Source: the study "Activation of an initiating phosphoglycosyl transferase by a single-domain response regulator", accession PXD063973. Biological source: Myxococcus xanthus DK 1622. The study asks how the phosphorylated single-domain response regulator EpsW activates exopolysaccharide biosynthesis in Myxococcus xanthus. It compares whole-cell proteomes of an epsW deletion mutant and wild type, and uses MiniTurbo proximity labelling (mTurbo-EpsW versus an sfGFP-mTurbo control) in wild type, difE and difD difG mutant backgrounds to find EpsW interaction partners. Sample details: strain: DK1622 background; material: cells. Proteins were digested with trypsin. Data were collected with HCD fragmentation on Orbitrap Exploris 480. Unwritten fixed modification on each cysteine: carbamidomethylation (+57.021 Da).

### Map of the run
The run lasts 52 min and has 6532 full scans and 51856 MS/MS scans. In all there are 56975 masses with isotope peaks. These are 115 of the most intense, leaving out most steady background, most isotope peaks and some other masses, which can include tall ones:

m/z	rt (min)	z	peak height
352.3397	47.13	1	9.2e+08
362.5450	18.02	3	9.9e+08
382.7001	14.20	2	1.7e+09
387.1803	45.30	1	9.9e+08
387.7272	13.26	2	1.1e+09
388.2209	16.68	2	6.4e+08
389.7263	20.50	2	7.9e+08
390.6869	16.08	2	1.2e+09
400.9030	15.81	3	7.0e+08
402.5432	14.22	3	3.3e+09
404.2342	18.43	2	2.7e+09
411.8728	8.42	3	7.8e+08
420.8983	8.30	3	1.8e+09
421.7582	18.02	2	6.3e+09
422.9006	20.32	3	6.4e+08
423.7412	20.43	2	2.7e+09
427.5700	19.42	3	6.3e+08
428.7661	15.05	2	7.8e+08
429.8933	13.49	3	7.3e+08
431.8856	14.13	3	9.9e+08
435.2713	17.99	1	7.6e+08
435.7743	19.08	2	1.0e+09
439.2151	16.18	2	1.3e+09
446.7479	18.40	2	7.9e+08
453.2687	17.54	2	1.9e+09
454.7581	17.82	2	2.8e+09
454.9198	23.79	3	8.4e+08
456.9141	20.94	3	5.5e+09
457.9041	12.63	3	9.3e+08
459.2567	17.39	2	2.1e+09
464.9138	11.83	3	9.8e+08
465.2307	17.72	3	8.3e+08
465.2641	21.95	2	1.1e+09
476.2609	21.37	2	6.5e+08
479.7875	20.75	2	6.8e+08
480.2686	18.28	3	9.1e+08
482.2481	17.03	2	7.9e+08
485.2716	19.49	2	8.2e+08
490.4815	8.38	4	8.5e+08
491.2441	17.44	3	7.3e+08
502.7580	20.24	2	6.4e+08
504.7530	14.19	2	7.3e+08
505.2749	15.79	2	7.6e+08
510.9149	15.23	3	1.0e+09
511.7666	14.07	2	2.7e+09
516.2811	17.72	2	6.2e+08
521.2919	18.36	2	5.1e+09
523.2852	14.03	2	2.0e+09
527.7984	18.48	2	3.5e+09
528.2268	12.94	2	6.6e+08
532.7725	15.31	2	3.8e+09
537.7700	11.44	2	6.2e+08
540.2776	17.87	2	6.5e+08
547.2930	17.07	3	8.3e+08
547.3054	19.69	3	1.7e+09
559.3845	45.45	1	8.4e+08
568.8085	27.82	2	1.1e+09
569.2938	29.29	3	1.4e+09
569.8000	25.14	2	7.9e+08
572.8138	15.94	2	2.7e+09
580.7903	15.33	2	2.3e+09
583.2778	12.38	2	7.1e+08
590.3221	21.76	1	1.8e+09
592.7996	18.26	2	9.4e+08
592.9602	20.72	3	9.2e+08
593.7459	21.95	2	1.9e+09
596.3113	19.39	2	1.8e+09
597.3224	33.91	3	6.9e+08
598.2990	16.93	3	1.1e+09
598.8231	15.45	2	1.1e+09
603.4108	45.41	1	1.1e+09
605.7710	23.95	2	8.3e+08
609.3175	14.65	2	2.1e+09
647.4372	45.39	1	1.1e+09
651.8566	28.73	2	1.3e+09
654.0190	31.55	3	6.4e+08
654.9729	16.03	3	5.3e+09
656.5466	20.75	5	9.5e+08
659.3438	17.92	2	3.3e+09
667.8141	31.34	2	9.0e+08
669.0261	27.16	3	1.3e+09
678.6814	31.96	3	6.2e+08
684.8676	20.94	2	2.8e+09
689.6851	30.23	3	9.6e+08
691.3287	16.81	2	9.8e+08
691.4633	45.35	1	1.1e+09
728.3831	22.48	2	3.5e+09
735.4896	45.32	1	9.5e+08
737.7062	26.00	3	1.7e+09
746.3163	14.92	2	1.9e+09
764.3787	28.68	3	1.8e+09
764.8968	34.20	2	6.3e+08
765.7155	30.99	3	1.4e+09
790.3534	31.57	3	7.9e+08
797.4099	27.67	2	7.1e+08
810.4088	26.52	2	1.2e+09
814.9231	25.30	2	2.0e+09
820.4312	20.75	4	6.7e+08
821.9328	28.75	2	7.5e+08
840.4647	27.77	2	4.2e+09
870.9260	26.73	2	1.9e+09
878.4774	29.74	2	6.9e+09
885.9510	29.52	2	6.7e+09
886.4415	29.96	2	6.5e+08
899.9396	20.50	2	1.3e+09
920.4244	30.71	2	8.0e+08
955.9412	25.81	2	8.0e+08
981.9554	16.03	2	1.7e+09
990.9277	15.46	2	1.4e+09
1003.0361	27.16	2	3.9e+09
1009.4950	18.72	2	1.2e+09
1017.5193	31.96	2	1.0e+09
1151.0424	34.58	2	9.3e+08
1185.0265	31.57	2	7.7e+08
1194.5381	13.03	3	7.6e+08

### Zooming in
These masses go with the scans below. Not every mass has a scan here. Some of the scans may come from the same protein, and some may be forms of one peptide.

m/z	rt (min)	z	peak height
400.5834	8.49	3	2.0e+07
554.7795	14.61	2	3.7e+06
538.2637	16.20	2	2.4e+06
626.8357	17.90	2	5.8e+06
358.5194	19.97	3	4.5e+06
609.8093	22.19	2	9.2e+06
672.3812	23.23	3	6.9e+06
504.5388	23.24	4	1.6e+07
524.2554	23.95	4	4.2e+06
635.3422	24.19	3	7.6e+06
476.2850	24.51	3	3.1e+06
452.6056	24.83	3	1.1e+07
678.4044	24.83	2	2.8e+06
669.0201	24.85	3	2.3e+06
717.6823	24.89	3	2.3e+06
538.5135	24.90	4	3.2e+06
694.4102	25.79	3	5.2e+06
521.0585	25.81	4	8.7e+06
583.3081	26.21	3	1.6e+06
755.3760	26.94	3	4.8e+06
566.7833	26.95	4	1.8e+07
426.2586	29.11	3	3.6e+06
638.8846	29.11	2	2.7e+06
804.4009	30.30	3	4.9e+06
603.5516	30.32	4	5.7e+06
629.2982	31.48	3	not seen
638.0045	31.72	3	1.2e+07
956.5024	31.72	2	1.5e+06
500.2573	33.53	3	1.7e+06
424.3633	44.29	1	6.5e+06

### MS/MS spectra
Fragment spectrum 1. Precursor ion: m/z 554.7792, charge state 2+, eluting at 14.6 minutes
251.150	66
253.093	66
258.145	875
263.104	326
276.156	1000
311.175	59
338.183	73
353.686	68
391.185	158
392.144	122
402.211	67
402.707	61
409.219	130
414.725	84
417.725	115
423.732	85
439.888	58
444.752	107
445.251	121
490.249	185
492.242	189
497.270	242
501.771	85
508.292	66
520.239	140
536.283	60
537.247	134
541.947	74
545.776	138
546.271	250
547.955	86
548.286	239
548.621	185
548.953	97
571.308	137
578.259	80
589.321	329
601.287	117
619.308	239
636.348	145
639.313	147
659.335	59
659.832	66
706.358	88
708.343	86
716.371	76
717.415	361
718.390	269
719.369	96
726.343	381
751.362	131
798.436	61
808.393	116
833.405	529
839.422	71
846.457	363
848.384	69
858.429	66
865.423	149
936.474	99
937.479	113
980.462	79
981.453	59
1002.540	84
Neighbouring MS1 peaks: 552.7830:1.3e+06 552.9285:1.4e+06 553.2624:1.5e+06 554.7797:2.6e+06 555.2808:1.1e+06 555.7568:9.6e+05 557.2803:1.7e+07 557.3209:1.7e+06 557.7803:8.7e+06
Interpreted peaks:
m/z 276.156: y2
m/z 391.185: y3
m/z 490.249: y4
m/z 589.321: y5
m/z 717.415: y6
m/z 846.457: y7
m/z 423.732: y7^2+
m/z 497.270: y8^2+
m/z 263.104: b2
m/z 392.144: b3
m/z 520.239: b4
m/z 619.308: b5
m/z 718.390: b6
m/z 833.405: b7
m/z 258.145: y2-H2O
m/z 571.308: y5-H2O
m/z 414.725: y7-H2O^2+
m/z 601.287: b5-H2O
m/z 545.776: prec-H2O^2+
m/z 546.271: prec-NH3^2+
Proposed peptide: DFEKVVDEK
Estimated confidence: 99%
From: Signal recognition particle protein (ffh, Q1D2W0)
Another precursor seems to contribute: QTLHDKPISFSTER [z=3] - y4 492.242, y5 639.313, y6 726.343, y7 839.422, y8 936.474

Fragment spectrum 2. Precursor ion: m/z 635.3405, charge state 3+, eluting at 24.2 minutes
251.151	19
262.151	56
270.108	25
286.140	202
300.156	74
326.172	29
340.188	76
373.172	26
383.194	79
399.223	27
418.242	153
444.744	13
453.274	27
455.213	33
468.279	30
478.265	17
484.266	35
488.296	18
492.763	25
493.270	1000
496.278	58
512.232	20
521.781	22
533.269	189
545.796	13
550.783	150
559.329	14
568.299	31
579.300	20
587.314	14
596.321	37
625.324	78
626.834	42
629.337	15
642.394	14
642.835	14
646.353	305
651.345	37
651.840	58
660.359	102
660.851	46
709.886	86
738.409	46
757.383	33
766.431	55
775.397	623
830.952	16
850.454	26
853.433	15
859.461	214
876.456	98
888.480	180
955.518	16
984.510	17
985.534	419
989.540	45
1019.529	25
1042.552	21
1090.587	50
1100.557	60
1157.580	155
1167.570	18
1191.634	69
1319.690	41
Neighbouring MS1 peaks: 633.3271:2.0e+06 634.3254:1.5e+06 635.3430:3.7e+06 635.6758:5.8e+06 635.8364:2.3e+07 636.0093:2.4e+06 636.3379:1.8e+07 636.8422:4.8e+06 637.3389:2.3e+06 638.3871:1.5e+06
Interpreted peaks:
m/z 488.296: y4
m/z 559.329: y5
m/z 876.456: y8
m/z 989.540: y9
m/z 1090.587: y10
m/z 545.796: y10^2+
m/z 1191.634: y11
m/z 596.321: y11^2+
m/z 1319.690: y12
m/z 709.886: y13^2+
m/z 766.431: y14^2+
m/z 830.952: y15^2+
m/z 859.461: y16^2+
m/z 373.172: b4
m/z 587.314: y11-H2O^2+
m/z 651.345: y12-H2O^2+
m/z 651.840: y12-NH3^2+
m/z 850.454: y16-H2O^2+
m/z 629.337: prec-H2O^3+
m/z 300.156: internal-GEL
m/z 399.223: internal-VGEL
Proposed peptide: SVGELVQTTITDTAGQKR
Estimated confidence: 99%
From: Signal recognition particle protein (ffh, Q1D2W0)
Another precursor seems to contribute: LGDPIELDGVSR [z=2] - y2 262.151, b3 286.140, b4 383.194, y4 418.242, b5 496.278, y5 533.269, b6 625.324, y6 646.353, b7 738.409, y7 775.397, b8 853.433, y8 888.480, y9 985.534, y10 1100.557, y11 1157.580

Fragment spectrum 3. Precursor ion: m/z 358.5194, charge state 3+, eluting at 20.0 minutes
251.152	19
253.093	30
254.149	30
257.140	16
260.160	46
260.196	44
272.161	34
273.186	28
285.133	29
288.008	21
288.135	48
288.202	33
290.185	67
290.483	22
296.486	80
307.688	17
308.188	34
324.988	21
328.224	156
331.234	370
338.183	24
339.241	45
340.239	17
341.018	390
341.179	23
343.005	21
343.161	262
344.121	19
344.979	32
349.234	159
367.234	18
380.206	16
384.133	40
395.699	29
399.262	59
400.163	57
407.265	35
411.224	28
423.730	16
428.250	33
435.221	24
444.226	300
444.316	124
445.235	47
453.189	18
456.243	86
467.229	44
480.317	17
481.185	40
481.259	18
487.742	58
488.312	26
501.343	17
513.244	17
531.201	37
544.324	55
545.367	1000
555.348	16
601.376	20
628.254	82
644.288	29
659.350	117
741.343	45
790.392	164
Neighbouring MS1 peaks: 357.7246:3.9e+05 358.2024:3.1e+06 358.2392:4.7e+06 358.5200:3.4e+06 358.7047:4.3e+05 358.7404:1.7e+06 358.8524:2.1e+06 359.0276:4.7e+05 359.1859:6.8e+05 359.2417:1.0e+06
Interpreted peaks:
m/z 260.196: y2
m/z 407.265: y3
m/z 544.324: y4
m/z 659.350: y5
m/z 790.392: y6
m/z 395.699: y6^2+
m/z 444.226: y7^2+
m/z 296.486: y7^3+
m/z 487.742: y8^2+
m/z 435.221: y7-H2O^2+
Proposed peptide: VSPMDHFIK
Estimated confidence: 99%
From: Signal recognition particle protein (ffh, Q1D2W0)

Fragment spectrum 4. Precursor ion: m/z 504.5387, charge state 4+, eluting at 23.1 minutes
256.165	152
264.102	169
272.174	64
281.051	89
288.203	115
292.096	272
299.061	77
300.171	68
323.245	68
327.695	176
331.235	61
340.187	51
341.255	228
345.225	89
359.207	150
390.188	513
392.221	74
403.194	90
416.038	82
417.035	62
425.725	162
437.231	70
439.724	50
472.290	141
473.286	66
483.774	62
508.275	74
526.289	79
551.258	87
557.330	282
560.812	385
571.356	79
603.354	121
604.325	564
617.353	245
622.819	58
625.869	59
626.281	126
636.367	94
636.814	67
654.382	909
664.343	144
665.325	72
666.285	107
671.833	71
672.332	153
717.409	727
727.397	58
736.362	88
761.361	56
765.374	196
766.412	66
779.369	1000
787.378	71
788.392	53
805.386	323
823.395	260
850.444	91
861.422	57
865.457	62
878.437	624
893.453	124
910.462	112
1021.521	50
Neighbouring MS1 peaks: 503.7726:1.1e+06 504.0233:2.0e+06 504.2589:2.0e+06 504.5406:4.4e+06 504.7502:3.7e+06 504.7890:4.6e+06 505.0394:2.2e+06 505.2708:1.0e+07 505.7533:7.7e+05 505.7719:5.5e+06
Interpreted peaks:
m/z 331.235: y3
m/z 557.330: y5
m/z 654.382: y6
m/z 327.695: y6^2+
m/z 341.255: b3
m/z 483.774: b8^2+
m/z 560.812: b10^2+
m/z 617.353: b11^2+
m/z 636.367: y6-H2O
m/z 323.245: b3-H2O
m/z 340.187: internal-PEL
m/z 508.275: internal-PPELA
Proposed peptide: LKVPVYHEPGIQPPELAK
Estimated confidence: 90%
From: Signal recognition particle protein (ffh, Q1D2W0)

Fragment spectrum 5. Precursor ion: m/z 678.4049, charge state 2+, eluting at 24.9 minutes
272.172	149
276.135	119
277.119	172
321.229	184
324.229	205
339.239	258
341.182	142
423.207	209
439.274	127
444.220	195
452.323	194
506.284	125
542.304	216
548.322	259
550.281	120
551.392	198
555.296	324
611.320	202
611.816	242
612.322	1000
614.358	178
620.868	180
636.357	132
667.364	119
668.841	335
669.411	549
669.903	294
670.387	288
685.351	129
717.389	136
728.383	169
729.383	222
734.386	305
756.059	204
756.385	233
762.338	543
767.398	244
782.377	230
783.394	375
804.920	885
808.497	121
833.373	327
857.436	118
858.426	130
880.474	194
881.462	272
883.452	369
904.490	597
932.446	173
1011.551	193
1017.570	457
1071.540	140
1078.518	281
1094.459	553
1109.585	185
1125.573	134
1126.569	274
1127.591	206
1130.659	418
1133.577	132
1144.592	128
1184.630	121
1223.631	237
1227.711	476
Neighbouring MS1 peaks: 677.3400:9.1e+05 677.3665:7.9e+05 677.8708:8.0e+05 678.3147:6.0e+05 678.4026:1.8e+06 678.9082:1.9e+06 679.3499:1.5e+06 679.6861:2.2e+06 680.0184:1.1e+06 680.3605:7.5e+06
Interpreted peaks:
m/z 272.172: y2
m/z 548.322: y4
m/z 734.386: y6
m/z 904.490: y8
m/z 1017.570: y9
m/z 1130.659: y10
m/z 1227.711: y11
m/z 614.358: y11^2+
m/z 339.239: b3
m/z 452.323: b4
m/z 551.392: b5
m/z 808.497: b8
m/z 620.868: b11^2+
m/z 321.229: b3-H2O
m/z 324.229: internal-PLL
Proposed peptide: KPLLVAADIYRP
Estimated confidence: 99%
From: Signal recognition particle protein (ffh, Q1D2W0)

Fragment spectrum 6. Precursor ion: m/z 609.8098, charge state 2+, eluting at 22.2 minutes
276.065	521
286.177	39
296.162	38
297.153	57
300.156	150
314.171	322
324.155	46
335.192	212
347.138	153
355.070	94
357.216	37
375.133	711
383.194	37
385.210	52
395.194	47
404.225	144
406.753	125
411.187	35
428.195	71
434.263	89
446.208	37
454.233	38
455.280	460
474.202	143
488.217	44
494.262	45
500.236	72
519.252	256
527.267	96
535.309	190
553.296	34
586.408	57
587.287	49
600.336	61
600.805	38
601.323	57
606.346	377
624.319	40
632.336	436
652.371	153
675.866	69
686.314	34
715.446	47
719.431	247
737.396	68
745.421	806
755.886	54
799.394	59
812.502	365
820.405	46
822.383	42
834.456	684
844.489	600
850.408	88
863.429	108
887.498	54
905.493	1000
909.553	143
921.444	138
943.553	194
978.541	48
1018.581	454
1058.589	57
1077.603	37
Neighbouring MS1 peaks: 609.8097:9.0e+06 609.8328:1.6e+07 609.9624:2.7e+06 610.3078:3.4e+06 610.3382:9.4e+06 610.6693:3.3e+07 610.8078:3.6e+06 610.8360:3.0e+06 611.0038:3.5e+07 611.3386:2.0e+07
Interpreted peaks:
m/z 404.225: y4
m/z 519.252: y5
m/z 632.336: y6
m/z 745.421: y7
m/z 844.489: y8
m/z 943.553: y9
m/z 1058.589: y10
m/z 276.065: b2
m/z 375.133: b3
m/z 474.202: b4
m/z 587.287: b5
m/z 347.138: a3
m/z 446.208: a4
m/z 600.805: prec-H2O^2+
Proposed peptide: CDVVLIDTAGR
Estimated confidence: 50%
Other possibilities: CDVVIIDTAGR 50%
From: Signal recognition particle protein (ffh, Q1D2W0)
Another precursor seems to contribute: AEIADLATVTSK [z=2] - b3 314.171, y3 335.192, b4 385.210, y4 434.263, b5 500.236, y5 535.309, y6 606.346, y7 719.431, y8 834.456, y9 905.493, y10 1018.581

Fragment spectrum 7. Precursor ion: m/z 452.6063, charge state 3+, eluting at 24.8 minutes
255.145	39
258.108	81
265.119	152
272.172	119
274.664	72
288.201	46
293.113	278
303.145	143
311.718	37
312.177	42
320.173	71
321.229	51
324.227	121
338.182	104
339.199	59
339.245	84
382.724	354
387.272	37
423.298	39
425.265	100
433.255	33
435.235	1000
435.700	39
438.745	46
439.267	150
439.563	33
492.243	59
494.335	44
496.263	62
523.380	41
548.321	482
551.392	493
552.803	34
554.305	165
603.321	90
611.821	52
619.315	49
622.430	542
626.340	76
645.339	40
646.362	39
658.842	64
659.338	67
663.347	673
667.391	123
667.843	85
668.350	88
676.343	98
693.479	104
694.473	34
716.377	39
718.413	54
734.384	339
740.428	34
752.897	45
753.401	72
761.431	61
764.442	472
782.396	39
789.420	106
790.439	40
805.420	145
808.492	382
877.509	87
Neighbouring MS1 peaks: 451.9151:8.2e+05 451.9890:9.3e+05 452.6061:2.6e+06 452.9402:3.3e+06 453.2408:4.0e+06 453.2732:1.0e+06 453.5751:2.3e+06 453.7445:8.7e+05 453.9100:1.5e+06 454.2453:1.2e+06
The same neutral mass as scan 5, in a different charge state and at about the same time. The peaks in common include scan 5's b5, b8, y2, y4 and y6.
Interpreted peaks:
m/z 272.172: y2
m/z 435.235: y3
m/z 548.321: y4
m/z 274.664: y4^2+
m/z 663.347: y5
m/z 734.384: y6
m/z 805.420: y7
m/z 551.392: b5
m/z 622.430: b6
m/z 311.718: b6^2+
m/z 808.492: b8
m/z 255.145: y2-NH3
m/z 645.339: y5-H2O
m/z 716.377: y6-H2O
m/z 321.229: b3-H2O
m/z 258.108: internal-AAD
m/z 320.173: internal-YR
m/z 324.227: internal-PLL
m/z 423.298: internal-PLLV
m/z 433.255: internal-IYR
m/z 494.335: internal-PLLVA
Proposed peptide: KPLLVAADIYRP
Estimated confidence: 99%
From: Signal recognition particle protein (ffh, Q1D2W0)

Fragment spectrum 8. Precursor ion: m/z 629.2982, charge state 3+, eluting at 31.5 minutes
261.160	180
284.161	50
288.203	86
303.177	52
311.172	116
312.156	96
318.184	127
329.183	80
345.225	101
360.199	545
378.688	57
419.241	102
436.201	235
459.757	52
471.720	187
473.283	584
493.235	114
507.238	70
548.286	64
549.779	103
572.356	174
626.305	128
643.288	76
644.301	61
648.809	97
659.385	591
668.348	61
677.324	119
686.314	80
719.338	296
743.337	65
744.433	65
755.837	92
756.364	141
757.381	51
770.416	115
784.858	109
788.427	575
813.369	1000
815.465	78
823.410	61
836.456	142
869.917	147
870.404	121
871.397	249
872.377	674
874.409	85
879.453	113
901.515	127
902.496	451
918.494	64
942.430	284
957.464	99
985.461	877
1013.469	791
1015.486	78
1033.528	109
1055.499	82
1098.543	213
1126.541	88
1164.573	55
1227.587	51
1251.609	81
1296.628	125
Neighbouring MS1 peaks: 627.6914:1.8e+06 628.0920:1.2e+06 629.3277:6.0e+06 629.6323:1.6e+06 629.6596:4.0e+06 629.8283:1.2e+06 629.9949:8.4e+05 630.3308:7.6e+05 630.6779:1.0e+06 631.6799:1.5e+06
Interpreted peaks:
m/z 419.241: y3
m/z 548.286: y4
m/z 677.324: y5
m/z 918.494: y7
m/z 459.757: y7^2+
m/z 1033.528: y8
m/z 1164.573: y9
m/z 1251.609: y10
m/z 626.305: y10^2+
m/z 719.338: y12^2+
m/z 784.858: y13^2+
m/z 813.369: y14^2+
m/z 869.917: y15^2+
m/z 261.160: b2
m/z 318.184: b3
Proposed peptide: FLGMGESMDKLEEFRP
Estimated confidence: 99%
From: Signal recognition particle protein (ffh, Q1D2W0)

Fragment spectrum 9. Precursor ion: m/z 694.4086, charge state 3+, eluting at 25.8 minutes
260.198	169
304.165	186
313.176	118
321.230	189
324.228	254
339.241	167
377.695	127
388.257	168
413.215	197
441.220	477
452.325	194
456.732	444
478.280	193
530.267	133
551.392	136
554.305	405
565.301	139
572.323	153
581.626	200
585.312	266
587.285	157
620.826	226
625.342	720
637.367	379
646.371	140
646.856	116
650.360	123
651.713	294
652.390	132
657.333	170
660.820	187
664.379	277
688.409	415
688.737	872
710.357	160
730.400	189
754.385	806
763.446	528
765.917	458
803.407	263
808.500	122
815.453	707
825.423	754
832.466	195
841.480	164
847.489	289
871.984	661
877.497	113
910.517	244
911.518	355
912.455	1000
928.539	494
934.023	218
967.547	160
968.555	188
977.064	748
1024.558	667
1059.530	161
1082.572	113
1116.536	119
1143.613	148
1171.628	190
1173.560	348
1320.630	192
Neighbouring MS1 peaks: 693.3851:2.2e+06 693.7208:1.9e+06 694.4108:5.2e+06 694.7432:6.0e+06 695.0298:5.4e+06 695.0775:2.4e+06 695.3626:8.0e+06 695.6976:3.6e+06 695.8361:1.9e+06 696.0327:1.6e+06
Against scan 7, the neutral mass is about 725.41 Da heavier. Recurring here: scan 7's b5 and b8. Shifted by that mass, divided by the ion's charge: that scan's y4^2+ to 637.367 (y11^2+ here).
Interpreted peaks:
m/z 260.198: y2
m/z 388.257: y3
m/z 841.480: y8
m/z 637.367: y11^2+
m/z 730.400: y13^2+
m/z 765.917: y14^2+
m/z 815.453: y15^2+
m/z 928.539: y17^2+
m/z 977.064: y18^2+
m/z 651.713: y18^3+
m/z 339.241: b3
m/z 452.325: b4
m/z 551.392: b5
m/z 808.500: b8
m/z 847.489: b16^2+
m/z 911.518: b17^2+
m/z 1143.613: y10-NH3
m/z 968.555: y18-NH3^2+
m/z 321.230: b3-H2O
m/z 688.409: prec-H2O^3+
m/z 688.737: prec-NH3^3+
m/z 324.228: internal-PLL
Proposed peptide: KPLLVAADIYRPAAVDQLK
Estimated confidence: 99%
From: Signal recognition particle protein (ffh, Q1D2W0)
Another precursor seems to contribute: IGAVHSVVFGGFSAEALHER [z=3] - y2 304.165, y3 441.220, b5 478.280, y4 554.305, y5 625.342, b7 664.379, y6 754.385, b8 763.446, y7 825.423, b9 910.517, y8 912.455, b11 1024.558, y9 1059.530, b12 1171.628, y12 1320.630

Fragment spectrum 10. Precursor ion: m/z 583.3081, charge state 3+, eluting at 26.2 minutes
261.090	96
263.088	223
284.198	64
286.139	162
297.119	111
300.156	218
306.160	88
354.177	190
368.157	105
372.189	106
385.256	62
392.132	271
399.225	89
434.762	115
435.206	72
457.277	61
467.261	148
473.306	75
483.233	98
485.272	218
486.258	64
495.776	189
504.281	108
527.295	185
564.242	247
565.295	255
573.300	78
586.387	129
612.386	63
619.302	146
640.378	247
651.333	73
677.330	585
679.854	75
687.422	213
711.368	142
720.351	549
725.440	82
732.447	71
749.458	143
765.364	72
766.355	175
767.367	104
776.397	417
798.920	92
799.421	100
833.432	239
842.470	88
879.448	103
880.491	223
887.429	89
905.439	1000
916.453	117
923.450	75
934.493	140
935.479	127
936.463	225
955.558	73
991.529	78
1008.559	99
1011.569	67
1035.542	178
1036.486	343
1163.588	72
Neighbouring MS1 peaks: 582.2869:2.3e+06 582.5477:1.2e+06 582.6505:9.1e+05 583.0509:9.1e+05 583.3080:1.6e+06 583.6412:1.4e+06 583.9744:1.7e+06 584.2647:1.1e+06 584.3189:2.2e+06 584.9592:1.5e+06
Relative to scan 2, the neutral mass is about 156.10 Da lighter. Moved by the same mass: that scan's y8 to 720.351 (y7 here), y9 to 833.432 (y8 here), y10 to 934.493 (y9 here), y11 to 1035.542 (y10 here), y12 to 1163.588 (y11 here).
Interpreted peaks:
m/z 504.281: y5
m/z 619.302: y6
m/z 720.351: y7
m/z 833.432: y8
m/z 934.493: y9
m/z 1035.542: y10
m/z 1163.588: y11
m/z 486.258: b5
m/z 573.300: y11-H2O^2+
m/z 679.854: y13-NH3^2+
Proposed peptide: SVGELVQTTITDTAGQK
Estimated confidence: 99%
From: Signal recognition particle protein (ffh, Q1D2W0)
Another precursor seems to contribute: MMEVLEEMR [z=2] - b2 263.088, y2 306.160, b3 392.132, y3 435.206, y4 564.242, y5 677.330, y6 776.397, y7 905.439, y8 1036.486

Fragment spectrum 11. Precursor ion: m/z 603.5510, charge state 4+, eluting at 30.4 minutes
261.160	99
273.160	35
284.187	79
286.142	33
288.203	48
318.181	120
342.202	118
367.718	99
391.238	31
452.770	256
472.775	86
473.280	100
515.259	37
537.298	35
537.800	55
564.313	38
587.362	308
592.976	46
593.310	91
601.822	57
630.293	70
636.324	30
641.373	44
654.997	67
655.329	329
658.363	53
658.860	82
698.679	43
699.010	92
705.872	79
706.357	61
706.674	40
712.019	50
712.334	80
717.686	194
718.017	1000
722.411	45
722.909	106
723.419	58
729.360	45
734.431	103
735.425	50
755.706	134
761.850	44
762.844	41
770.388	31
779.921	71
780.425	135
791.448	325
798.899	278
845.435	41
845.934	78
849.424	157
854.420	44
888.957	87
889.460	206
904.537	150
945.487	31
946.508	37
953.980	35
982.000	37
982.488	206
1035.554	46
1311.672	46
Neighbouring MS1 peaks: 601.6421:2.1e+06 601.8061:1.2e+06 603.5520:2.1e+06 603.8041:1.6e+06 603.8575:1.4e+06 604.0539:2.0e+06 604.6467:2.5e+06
Relative to scan 8, this peptide measures about 525.30 Da heavier. Shared peaks include scan 8's b2 and b3. Moved by the same mass, divided by the ion's charge: scan 8's y7^2+ to 722.411 (y13^2+ here), y10^2+ to 888.957 (y16^2+ here), y12^2+ to 982.000 (y18^2+ here).
Interpreted peaks:
m/z 473.280: y5
m/z 641.373: y7
m/z 472.775: y9^2+
m/z 537.298: y10^2+
m/z 601.822: y11^2+
m/z 658.363: y12^2+
m/z 722.411: y13^2+
m/z 779.921: y14^2+
m/z 845.435: y15^2+
m/z 888.957: y16^2+
m/z 592.976: y16^3+
m/z 982.000: y18^2+
m/z 654.997: y18^3+
m/z 698.679: y19^3+
m/z 717.686: y20^3+
m/z 261.160: b2
m/z 318.181: b3
m/z 593.310: y11-NH3^2+
m/z 658.860: y12^2+ M+1
m/z 699.010: y19^3+ M+1
m/z 845.934: y15^2+ M+1
Proposed peptide: FLGMGESMDKLEEFRPAGLAGR
Estimated confidence: 99%
From: Signal recognition particle protein (ffh, Q1D2W0)

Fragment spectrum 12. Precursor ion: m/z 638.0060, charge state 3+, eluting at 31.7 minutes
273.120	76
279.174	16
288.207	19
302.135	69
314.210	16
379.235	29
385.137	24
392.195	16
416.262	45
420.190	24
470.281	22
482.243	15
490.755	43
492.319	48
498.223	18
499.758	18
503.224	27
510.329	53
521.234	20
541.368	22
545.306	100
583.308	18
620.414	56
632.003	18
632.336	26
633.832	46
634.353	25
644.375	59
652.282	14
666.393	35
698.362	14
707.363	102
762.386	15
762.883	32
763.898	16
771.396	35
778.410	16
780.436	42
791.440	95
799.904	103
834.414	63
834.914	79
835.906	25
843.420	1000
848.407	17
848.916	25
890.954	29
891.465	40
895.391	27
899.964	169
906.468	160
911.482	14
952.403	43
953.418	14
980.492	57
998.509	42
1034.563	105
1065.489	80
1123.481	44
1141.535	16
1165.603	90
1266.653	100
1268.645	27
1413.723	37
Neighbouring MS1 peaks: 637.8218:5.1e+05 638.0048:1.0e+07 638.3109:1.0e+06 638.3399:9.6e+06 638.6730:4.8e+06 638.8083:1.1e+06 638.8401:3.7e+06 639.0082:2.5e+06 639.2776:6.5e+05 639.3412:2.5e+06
Interpreted peaks:
m/z 288.207: y2
m/z 416.262: y3
m/z 545.306: y4
m/z 644.375: y5
m/z 791.440: y6
m/z 906.468: y7
m/z 1034.563: y8
m/z 1165.603: y9
m/z 583.308: y9^2+
m/z 1266.653: y10
m/z 633.832: y10^2+
m/z 1413.723: y11
m/z 707.363: y11^2+
m/z 771.396: y12^2+
m/z 799.904: y13^2+
m/z 843.420: y14^2+
m/z 899.964: y15^2+
m/z 314.210: b3
m/z 1268.645: b11
m/z 698.362: y11-H2O^2+
m/z 762.386: y12-H2O^2+
m/z 762.883: y12-NH3^2+
m/z 834.414: y14-H2O^2+
m/z 834.914: y14-NH3^2+
m/z 890.954: y15-H2O^2+
m/z 632.003: prec-H2O^3+
m/z 632.336: prec-NH3^3+
m/z 273.120: internal-SGQ
m/z 420.190: internal-SGQF
Proposed peptide: LLSGQFTMKDFVEQIR
Estimated confidence: 99%
From: Signal recognition particle protein (ffh, Q1D2W0)

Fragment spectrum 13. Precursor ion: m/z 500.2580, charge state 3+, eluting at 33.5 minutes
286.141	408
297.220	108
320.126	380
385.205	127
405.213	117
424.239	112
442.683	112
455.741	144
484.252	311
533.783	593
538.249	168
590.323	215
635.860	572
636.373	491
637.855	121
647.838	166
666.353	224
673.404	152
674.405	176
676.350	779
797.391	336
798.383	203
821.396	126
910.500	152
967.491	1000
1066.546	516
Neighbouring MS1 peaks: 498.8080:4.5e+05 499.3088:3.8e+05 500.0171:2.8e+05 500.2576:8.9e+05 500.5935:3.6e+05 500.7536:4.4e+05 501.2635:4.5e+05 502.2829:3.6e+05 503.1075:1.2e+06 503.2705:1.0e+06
Interpreted peaks:
m/z 538.249: y4
m/z 666.353: y5
m/z 797.391: y6
m/z 455.741: y7^2+
m/z 967.491: y8
m/z 484.252: y8^2+
m/z 1066.546: y9
m/z 533.783: y9^2+
m/z 590.323: y10^2+
m/z 647.838: y11^2+
m/z 676.350: y12^2+
m/z 320.126: b3
m/z 405.213: y3-H2O
m/z 286.141: internal-GDI
m/z 385.205: internal-GDIV
Proposed peptide: FGDIVGLMKDFEK
Estimated confidence: 99%
From: Signal recognition particle protein (ffh, Q1D2W0)

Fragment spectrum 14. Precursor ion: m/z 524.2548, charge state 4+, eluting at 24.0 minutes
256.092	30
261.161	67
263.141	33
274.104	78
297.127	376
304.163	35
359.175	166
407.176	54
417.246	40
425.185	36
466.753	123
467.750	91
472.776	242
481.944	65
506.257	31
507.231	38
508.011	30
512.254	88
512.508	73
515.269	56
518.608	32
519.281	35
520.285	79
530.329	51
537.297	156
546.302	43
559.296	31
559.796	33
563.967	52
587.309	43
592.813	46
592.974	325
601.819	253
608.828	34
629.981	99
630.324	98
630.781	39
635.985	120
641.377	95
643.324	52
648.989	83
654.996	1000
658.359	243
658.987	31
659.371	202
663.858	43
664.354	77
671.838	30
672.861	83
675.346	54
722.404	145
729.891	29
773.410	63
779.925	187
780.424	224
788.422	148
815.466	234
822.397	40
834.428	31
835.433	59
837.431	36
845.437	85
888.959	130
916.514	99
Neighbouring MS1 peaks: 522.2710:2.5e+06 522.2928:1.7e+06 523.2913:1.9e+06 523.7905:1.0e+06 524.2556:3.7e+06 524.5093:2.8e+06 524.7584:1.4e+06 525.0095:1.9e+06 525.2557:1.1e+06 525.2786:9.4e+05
Compared with scan 11, this peptide measures about 317.18 Da lighter. Shared peaks include that scan's y11^2+, y12^2+, y13^2+, y14^2+, y15^2+, y16^2+, y16^3+ and y18^3+.
Interpreted peaks:
m/z 641.377: y7
m/z 472.776: y9^2+
m/z 537.297: y10^2+
m/z 601.819: y11^2+
m/z 658.359: y12^2+
m/z 722.404: y13^2+
m/z 481.944: y13^3+
m/z 779.925: y14^2+
m/z 520.285: y14^3+
m/z 845.437: y15^2+
m/z 563.967: y15^3+
m/z 888.959: y16^2+
m/z 592.974: y16^3+
m/z 635.985: y17^3+
m/z 654.996: y18^3+
m/z 592.813: y11-H2O^2+
m/z 256.092: internal-GES-H2O
m/z 274.104: internal-GES
m/z 780.424: y14^2+ M+1
Proposed peptide: MGESMDKLEEFRPAGLAGR
Estimated confidence: 90%
From: Signal recognition particle protein (ffh, Q1D2W0)

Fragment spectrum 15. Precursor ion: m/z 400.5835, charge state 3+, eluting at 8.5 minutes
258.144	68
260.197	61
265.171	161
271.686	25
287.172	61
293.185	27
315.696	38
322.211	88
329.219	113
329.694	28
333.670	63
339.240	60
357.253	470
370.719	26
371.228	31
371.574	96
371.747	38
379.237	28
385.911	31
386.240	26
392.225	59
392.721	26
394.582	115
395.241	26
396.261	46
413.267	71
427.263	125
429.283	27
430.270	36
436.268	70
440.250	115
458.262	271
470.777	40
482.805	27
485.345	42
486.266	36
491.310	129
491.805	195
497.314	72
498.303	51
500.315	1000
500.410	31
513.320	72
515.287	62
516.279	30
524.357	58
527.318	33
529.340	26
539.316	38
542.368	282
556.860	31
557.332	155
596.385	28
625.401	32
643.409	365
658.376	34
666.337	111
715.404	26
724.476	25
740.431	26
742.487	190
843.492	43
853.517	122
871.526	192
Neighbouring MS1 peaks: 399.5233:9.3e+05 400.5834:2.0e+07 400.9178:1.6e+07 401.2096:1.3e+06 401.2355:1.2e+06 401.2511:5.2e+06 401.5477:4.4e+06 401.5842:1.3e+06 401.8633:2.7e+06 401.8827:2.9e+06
Interpreted peaks:
m/z 260.197: y2
m/z 357.253: y3
m/z 485.345: y4
m/z 542.368: y5
m/z 271.686: y5^2+
m/z 643.409: y6
m/z 322.211: y6^2+
m/z 742.487: y7
m/z 371.747: y7^2+
m/z 871.526: y8
m/z 436.268: y8^2+
m/z 500.315: y9^2+
m/z 556.860: y10^2+
m/z 371.574: y10^3+
m/z 329.219: b3
m/z 458.262: b4
m/z 557.332: b5
m/z 658.376: b6
m/z 329.694: b6^2+
m/z 715.404: b7
m/z 843.492: b8
m/z 470.777: b9^2+
m/z 527.318: b10^2+
m/z 339.240: y3-H2O
m/z 625.401: y6-H2O
m/z 724.476: y7-H2O
m/z 853.517: y8-H2O
m/z 427.263: y8-H2O^2+
m/z 491.310: y9-H2O^2+
m/z 491.805: y9-NH3^2+
m/z 440.250: b4-H2O
m/z 539.316: b5-H2O
m/z 430.270: a4
m/z 394.582: prec-H2O^3+
m/z 258.144: internal-KE
m/z 287.172: internal-TGK
m/z 371.228: internal-IKE
m/z 386.240: internal-VTGK
m/z 396.261: internal-GKPI
Proposed peptide: SIKEVTGKPIK
Estimated confidence: 99%
From: Signal recognition particle protein (ffh, Q1D2W0)

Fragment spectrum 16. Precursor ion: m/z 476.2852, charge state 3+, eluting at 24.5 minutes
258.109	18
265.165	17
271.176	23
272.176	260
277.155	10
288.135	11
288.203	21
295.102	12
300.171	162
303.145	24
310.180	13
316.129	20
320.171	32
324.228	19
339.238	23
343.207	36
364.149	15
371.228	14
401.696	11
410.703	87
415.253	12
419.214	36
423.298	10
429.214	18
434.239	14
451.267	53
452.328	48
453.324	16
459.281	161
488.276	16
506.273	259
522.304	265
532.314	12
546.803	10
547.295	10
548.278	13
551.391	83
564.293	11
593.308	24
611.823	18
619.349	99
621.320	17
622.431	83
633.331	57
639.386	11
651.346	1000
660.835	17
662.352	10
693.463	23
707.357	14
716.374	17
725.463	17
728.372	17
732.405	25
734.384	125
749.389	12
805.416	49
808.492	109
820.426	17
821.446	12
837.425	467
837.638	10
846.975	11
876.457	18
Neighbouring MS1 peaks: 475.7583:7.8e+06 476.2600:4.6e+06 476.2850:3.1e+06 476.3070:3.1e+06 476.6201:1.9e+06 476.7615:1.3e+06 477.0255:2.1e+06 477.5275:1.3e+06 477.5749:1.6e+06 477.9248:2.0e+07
Relative to scan 7, the neutral mass is about 71.04 Da heavier. The peaks in common include scan 7's b5, b6 and b8. Shifted by that mass, divided by the ion's charge: that scan's y2 to 343.207 (y3 here), y3 to 506.273 (y4 here), y4 to 619.349 (y5 here), y4^2+ to 310.180 (y5^2+ here), y5 to 734.384 (y6 here).
Interpreted peaks:
m/z 343.207: y3
m/z 506.273: y4
m/z 619.349: y5
m/z 310.180: y5^2+
m/z 734.384: y6
m/z 805.416: y7
m/z 876.457: y8
m/z 339.238: b3
m/z 452.328: b4
m/z 551.391: b5
m/z 622.431: b6
m/z 693.463: b7
m/z 808.492: b8
m/z 716.374: y6-H2O
m/z 258.109: internal-AAD
m/z 324.228: internal-PLL
m/z 423.298: internal-PLLV
m/z 548.278: internal-DIYR
Proposed peptide: KPLLVAADIYRPA
Estimated confidence: 99%
From: Signal recognition particle protein (ffh, Q1D2W0)

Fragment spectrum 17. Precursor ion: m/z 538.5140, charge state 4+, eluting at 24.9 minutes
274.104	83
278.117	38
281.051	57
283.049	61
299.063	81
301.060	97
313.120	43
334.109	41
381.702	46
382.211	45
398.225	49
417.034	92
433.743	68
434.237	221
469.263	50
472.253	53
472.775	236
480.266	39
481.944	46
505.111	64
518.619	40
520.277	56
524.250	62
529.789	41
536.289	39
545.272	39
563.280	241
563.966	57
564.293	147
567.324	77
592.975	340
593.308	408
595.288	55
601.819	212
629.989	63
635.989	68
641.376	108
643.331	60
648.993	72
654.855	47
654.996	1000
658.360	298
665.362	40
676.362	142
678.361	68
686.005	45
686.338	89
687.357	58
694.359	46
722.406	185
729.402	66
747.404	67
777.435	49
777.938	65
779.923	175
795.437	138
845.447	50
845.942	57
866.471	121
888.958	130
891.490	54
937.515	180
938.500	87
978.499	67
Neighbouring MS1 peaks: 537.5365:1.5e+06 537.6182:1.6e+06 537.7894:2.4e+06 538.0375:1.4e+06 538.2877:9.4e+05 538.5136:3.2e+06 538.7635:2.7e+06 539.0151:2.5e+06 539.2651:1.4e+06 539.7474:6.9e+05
Compared with scan 14, this peptide measures about 57.04 Da heavier. The peaks in common include that scan's y14^2+, y14^3+, y15^2+, y15^3+, y16^2+, y16^3+, y17^3+ and y18^3+.
Interpreted peaks:
m/z 641.376: y7
m/z 472.775: y9^2+
m/z 601.819: y11^2+
m/z 658.360: y12^2+
m/z 722.406: y13^2+
m/z 481.944: y13^3+
m/z 779.923: y14^2+
m/z 520.277: y14^3+
m/z 845.447: y15^2+
m/z 563.966: y15^3+
m/z 888.958: y16^2+
m/z 592.975: y16^3+
m/z 635.989: y17^3+
m/z 654.996: y18^3+
m/z 593.308: y11-NH3^2+
m/z 274.104: internal-GES
m/z 334.109: internal-SMD
m/z 845.942: y15^2+ M+1
Proposed peptide: GMGESMDKLEEFRPAGLAGR
Estimated confidence: 99%
From: Signal recognition particle protein (ffh, Q1D2W0)

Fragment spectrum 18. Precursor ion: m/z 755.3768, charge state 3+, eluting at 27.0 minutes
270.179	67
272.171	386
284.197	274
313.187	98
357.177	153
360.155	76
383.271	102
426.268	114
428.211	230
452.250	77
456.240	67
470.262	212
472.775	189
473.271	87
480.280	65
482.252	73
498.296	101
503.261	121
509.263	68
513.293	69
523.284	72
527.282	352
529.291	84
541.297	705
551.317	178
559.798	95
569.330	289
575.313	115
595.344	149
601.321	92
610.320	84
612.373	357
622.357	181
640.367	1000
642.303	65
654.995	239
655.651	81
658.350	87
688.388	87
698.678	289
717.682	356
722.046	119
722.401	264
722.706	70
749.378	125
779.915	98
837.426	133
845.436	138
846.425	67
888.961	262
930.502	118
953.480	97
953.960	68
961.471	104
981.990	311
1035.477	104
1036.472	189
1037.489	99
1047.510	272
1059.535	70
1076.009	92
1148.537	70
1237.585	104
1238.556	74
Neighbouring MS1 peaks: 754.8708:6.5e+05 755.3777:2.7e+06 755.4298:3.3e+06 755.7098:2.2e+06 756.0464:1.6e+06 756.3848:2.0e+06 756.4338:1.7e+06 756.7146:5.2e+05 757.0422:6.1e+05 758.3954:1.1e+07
Relative to scan 17, this peptide measures about 113.08 Da heavier. Recurring here: that scan's y9^2+, y12^2+, y13^2+, y14^2+, y15^2+, y16^2+ and y18^3+.
Interpreted peaks:
m/z 472.775: y9^2+
m/z 658.350: y12^2+
m/z 722.401: y13^2+
m/z 779.915: y14^2+
m/z 845.436: y15^2+
m/z 888.961: y16^2+
m/z 953.480: y17^2+
m/z 981.990: y18^2+
m/z 654.995: y18^3+
m/z 1047.510: y19^2+
m/z 1076.009: y20^2+
m/z 717.682: y20^3+
m/z 749.378: prec-H2O^3+
Proposed peptide: LGMGESMDKLEEFRPAGLAGR
Estimated confidence: 99%
From: Signal recognition particle protein (ffh, Q1D2W0)

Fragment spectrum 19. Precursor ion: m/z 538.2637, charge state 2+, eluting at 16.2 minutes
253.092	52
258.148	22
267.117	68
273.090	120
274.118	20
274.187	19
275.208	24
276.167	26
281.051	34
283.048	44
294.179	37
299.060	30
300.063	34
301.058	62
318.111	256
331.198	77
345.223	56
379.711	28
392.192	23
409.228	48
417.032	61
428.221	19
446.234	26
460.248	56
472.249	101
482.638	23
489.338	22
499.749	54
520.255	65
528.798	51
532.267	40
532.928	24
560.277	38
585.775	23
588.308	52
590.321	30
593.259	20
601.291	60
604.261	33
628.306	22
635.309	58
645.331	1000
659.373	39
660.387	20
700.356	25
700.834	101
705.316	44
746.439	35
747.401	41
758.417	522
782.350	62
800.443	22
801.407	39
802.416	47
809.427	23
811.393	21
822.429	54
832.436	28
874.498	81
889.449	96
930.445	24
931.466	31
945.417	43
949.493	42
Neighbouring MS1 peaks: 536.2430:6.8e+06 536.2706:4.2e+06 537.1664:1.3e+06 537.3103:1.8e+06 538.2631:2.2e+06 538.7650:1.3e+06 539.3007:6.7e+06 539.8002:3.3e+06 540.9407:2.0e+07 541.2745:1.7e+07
Interpreted peaks:
m/z 274.187: y2
m/z 345.223: y3
m/z 460.248: y4
m/z 588.308: y5
m/z 645.331: y6
m/z 758.417: y7
m/z 379.711: y7^2+
m/z 889.449: y8
m/z 318.111: b3
m/z 628.306: y6-NH3
Proposed peptide: DAMIGQDAVR
Estimated confidence: 99%
From: Signal recognition particle protein (ffh, Q1D2W0)

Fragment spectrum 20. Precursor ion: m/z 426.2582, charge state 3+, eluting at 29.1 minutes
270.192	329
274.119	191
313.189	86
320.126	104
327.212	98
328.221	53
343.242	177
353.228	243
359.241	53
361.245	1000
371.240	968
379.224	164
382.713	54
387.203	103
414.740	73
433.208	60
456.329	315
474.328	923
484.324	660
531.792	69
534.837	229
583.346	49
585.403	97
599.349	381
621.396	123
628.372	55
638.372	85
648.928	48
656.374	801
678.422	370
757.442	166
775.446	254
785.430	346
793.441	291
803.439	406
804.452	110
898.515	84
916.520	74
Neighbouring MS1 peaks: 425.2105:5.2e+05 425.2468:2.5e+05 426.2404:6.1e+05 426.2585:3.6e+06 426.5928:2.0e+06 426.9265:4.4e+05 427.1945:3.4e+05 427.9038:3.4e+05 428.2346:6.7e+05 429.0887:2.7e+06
Interpreted peaks:
m/z 361.245: y3
m/z 474.328: y4
m/z 621.396: y5
m/z 678.422: y6
m/z 793.441: y7
m/z 270.192: b2
m/z 371.240: b3
m/z 484.324: b4
m/z 599.349: b5
m/z 656.374: b6
m/z 803.439: b7
m/z 916.520: b8
m/z 353.228: b3-H2O
m/z 785.430: b7-H2O
m/z 898.515: b8-H2O
m/z 343.242: a3
m/z 456.329: a4
m/z 775.446: a7
m/z 320.126: internal-DGF
m/z 328.221: internal-LTL
m/z 433.208: internal-LDGF
Proposed peptide: RLTLDGFILTK
Estimated confidence: 99%
From: Signal recognition particle protein (ffh, Q1D2W0)

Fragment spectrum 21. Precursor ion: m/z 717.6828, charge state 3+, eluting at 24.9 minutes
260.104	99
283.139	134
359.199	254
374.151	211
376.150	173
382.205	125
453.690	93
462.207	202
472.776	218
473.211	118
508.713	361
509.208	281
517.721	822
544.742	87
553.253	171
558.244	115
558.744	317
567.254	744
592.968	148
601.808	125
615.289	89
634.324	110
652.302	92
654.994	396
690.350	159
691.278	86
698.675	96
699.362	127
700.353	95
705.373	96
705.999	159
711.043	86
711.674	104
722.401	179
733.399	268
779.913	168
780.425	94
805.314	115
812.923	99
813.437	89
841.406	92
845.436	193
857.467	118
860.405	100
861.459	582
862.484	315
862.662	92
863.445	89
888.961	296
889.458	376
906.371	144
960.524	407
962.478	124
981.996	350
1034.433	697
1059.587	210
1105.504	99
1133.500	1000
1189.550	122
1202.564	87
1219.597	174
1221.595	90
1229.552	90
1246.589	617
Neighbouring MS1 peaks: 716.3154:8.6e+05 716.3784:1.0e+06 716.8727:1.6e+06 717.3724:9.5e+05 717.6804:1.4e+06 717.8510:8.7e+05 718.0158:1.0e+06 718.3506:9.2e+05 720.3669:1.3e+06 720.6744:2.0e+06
The same neutral mass as scan 17, in a different charge state and at about the same time. The peaks in common include that scan's y9^2+, y11^2+, y13^2+, y14^2+, y15^2+, y16^2+ and y18^3+.
Interpreted peaks:
m/z 472.776: y9^2+
m/z 601.808: y11^2+
m/z 722.401: y13^2+
m/z 779.913: y14^2+
m/z 845.436: y15^2+
m/z 888.961: y16^2+
m/z 981.996: y18^2+
m/z 654.994: y18^3+
m/z 698.675: y19^3+
m/z 711.674: prec-H2O^3+
m/z 889.458: y16^2+ M+1
Proposed peptide: GMGESMDKLEEFRPAGLAGR
Estimated confidence: 90%
From: Signal recognition particle protein (ffh, Q1D2W0)

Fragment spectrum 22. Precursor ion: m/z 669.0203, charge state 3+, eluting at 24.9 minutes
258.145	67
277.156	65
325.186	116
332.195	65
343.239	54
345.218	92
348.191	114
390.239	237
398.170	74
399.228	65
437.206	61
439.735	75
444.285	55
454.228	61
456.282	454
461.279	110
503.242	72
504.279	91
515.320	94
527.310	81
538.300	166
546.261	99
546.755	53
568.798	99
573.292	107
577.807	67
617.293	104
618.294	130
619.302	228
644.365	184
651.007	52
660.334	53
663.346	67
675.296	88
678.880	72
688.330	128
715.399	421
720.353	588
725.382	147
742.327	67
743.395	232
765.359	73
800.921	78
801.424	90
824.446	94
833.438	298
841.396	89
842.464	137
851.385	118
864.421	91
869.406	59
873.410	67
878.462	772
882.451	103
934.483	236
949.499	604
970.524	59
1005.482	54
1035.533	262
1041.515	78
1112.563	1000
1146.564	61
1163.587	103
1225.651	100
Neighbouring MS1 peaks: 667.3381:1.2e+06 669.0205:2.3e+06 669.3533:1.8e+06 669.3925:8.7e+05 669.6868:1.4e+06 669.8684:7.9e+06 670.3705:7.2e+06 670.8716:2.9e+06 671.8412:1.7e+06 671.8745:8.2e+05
Relative to scan 10, the neutral mass is about 257.14 Da heavier. Shared peaks include that scan's y5, y6, y7, y8, y9, y10 and y11. Moved by the same mass: that scan's b5 to 743.395 (b7 here).
Interpreted peaks:
m/z 332.195: y3
m/z 504.279: y5
m/z 619.302: y6
m/z 720.353: y7
m/z 833.438: y8
m/z 934.483: y9
m/z 1035.533: y10
m/z 1163.587: y11
m/z 258.145: b2
m/z 743.395: b7
m/z 842.464: b8
m/z 970.524: b9
m/z 1146.564: y11-NH3
m/z 573.292: y11-H2O^2+
m/z 725.382: b7-H2O
m/z 824.446: b8-H2O
m/z 577.807: b11-H2O^2+
m/z 663.346: prec-NH3^3+
Proposed peptide: EKSVGELVQTTITDTAGQK
Estimated confidence: 99%
From: Signal recognition particle protein (ffh, Q1D2W0)
Another precursor seems to contribute: LLYAYAEATVPK [z=2] - b3 390.239, y4 444.285, b4 461.279, y5 515.320, y6 644.365, y7 715.399, y8 878.462, y9 949.499, y10 1112.563, y11 1225.651

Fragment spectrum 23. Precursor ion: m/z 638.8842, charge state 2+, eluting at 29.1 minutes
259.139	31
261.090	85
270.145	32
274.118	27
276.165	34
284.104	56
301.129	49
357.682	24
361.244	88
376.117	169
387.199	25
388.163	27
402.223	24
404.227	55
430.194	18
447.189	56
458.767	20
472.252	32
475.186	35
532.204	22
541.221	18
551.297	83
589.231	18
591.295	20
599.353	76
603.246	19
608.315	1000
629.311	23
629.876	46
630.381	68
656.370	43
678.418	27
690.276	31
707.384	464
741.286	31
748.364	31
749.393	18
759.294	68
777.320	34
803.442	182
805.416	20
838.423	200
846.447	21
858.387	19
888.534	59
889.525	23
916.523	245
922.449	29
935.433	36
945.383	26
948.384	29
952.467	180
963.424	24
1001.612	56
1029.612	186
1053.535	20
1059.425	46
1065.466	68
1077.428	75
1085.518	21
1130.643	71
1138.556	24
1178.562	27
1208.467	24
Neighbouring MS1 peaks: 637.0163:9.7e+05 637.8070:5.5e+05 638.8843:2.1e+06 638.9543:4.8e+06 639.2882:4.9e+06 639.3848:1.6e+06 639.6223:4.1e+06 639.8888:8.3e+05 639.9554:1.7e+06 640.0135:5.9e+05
The same neutral mass as scan 20, at another charge and at about the same time. The peaks in common include that scan's b5, b6, b7, b8, y3 and y6.
Interpreted peaks:
m/z 361.244: y3
m/z 678.418: y6
m/z 599.353: b5
m/z 656.370: b6
m/z 803.442: b7
m/z 402.223: b7^2+
m/z 916.523: b8
m/z 458.767: b8^2+
m/z 1029.612: b9
m/z 1130.643: b10
m/z 888.534: a8
m/z 1001.612: a9
m/z 629.876: prec-H2O^2+
m/z 630.381: prec-NH3^2+
Proposed peptide: RLTLDGFILTK
Estimated confidence: 99%
From: Signal recognition particle protein (ffh, Q1D2W0)
Another precursor seems to contribute: MEDVGGTSWNMVGFQTR [z=3] - b2 261.090, y2 276.165, b3 376.117, y3 404.227, b4 475.186, b5 532.204, y4 551.297, b6 589.231, y5 608.315, b7 690.276, y6 707.384, y7 838.423, y8 952.467, b10 1077.428, b11 1208.467

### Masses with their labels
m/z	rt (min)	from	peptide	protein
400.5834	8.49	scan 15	SIKEVTGKPIK	ffh
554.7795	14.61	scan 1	DFEKVVDEK	ffh
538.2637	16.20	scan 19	DAMIGQDAVR	ffh
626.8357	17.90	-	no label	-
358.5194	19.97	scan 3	VSPMDHFIK	ffh
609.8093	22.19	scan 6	CDVVLIDTAGR (I or L uncertain)	ffh
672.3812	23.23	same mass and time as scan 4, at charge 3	LKVPVYHEPGIQPPELAK	ffh
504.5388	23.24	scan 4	LKVPVYHEPGIQPPELAK	ffh
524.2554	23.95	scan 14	MGESMDKLEEFRPAGLAGR	ffh
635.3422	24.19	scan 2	SVGELVQTTITDTAGQKR	ffh
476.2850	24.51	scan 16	KPLLVAADIYRPA	ffh
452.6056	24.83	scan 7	KPLLVAADIYRP	ffh
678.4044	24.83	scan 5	KPLLVAADIYRP	ffh
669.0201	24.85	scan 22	EKSVGELVQTTITDTAGQK	ffh
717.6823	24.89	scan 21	GMGESMDKLEEFRPAGLAGR	ffh
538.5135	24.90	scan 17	GMGESMDKLEEFRPAGLAGR	ffh
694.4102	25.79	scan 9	KPLLVAADIYRPAAVDQLK	ffh
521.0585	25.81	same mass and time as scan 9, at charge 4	KPLLVAADIYRPAAVDQLK	ffh
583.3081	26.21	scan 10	SVGELVQTTITDTAGQK	ffh
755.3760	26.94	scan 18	LGMGESMDKLEEFRPAGLAGR	ffh
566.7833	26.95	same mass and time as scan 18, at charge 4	LGMGESMDKLEEFRPAGLAGR	ffh
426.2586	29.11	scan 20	RLTLDGFILTK	ffh
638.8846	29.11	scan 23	RLTLDGFILTK	ffh
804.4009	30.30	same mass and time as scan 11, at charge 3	FLGMGESMDKLEEFRPAGLAGR	ffh
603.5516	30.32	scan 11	FLGMGESMDKLEEFRPAGLAGR	ffh
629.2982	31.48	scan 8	FLGMGESMDKLEEFRP	ffh
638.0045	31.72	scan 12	LLSGQFTMKDFVEQIR	ffh
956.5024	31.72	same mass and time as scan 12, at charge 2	LLSGQFTMKDFVEQIR	ffh
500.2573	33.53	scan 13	FGDIVGLMKDFEK	ffh
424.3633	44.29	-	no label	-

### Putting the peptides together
- Scans 1, 2, 3, 4, 5, 6, 7, 8, 9, 10, 11, 12, 13, 14, 15, 16, 17, 18, 19, 20, 21, 22 and 23: 20 peptides of Signal recognition particle protein (ffh, Q1D2W0). These scans cover residues 57-76, 78-86, 141-159, 165-182, 193-203, 231-240, 248-258, 270-302, 306-323 and 332-347 of its 548 residues.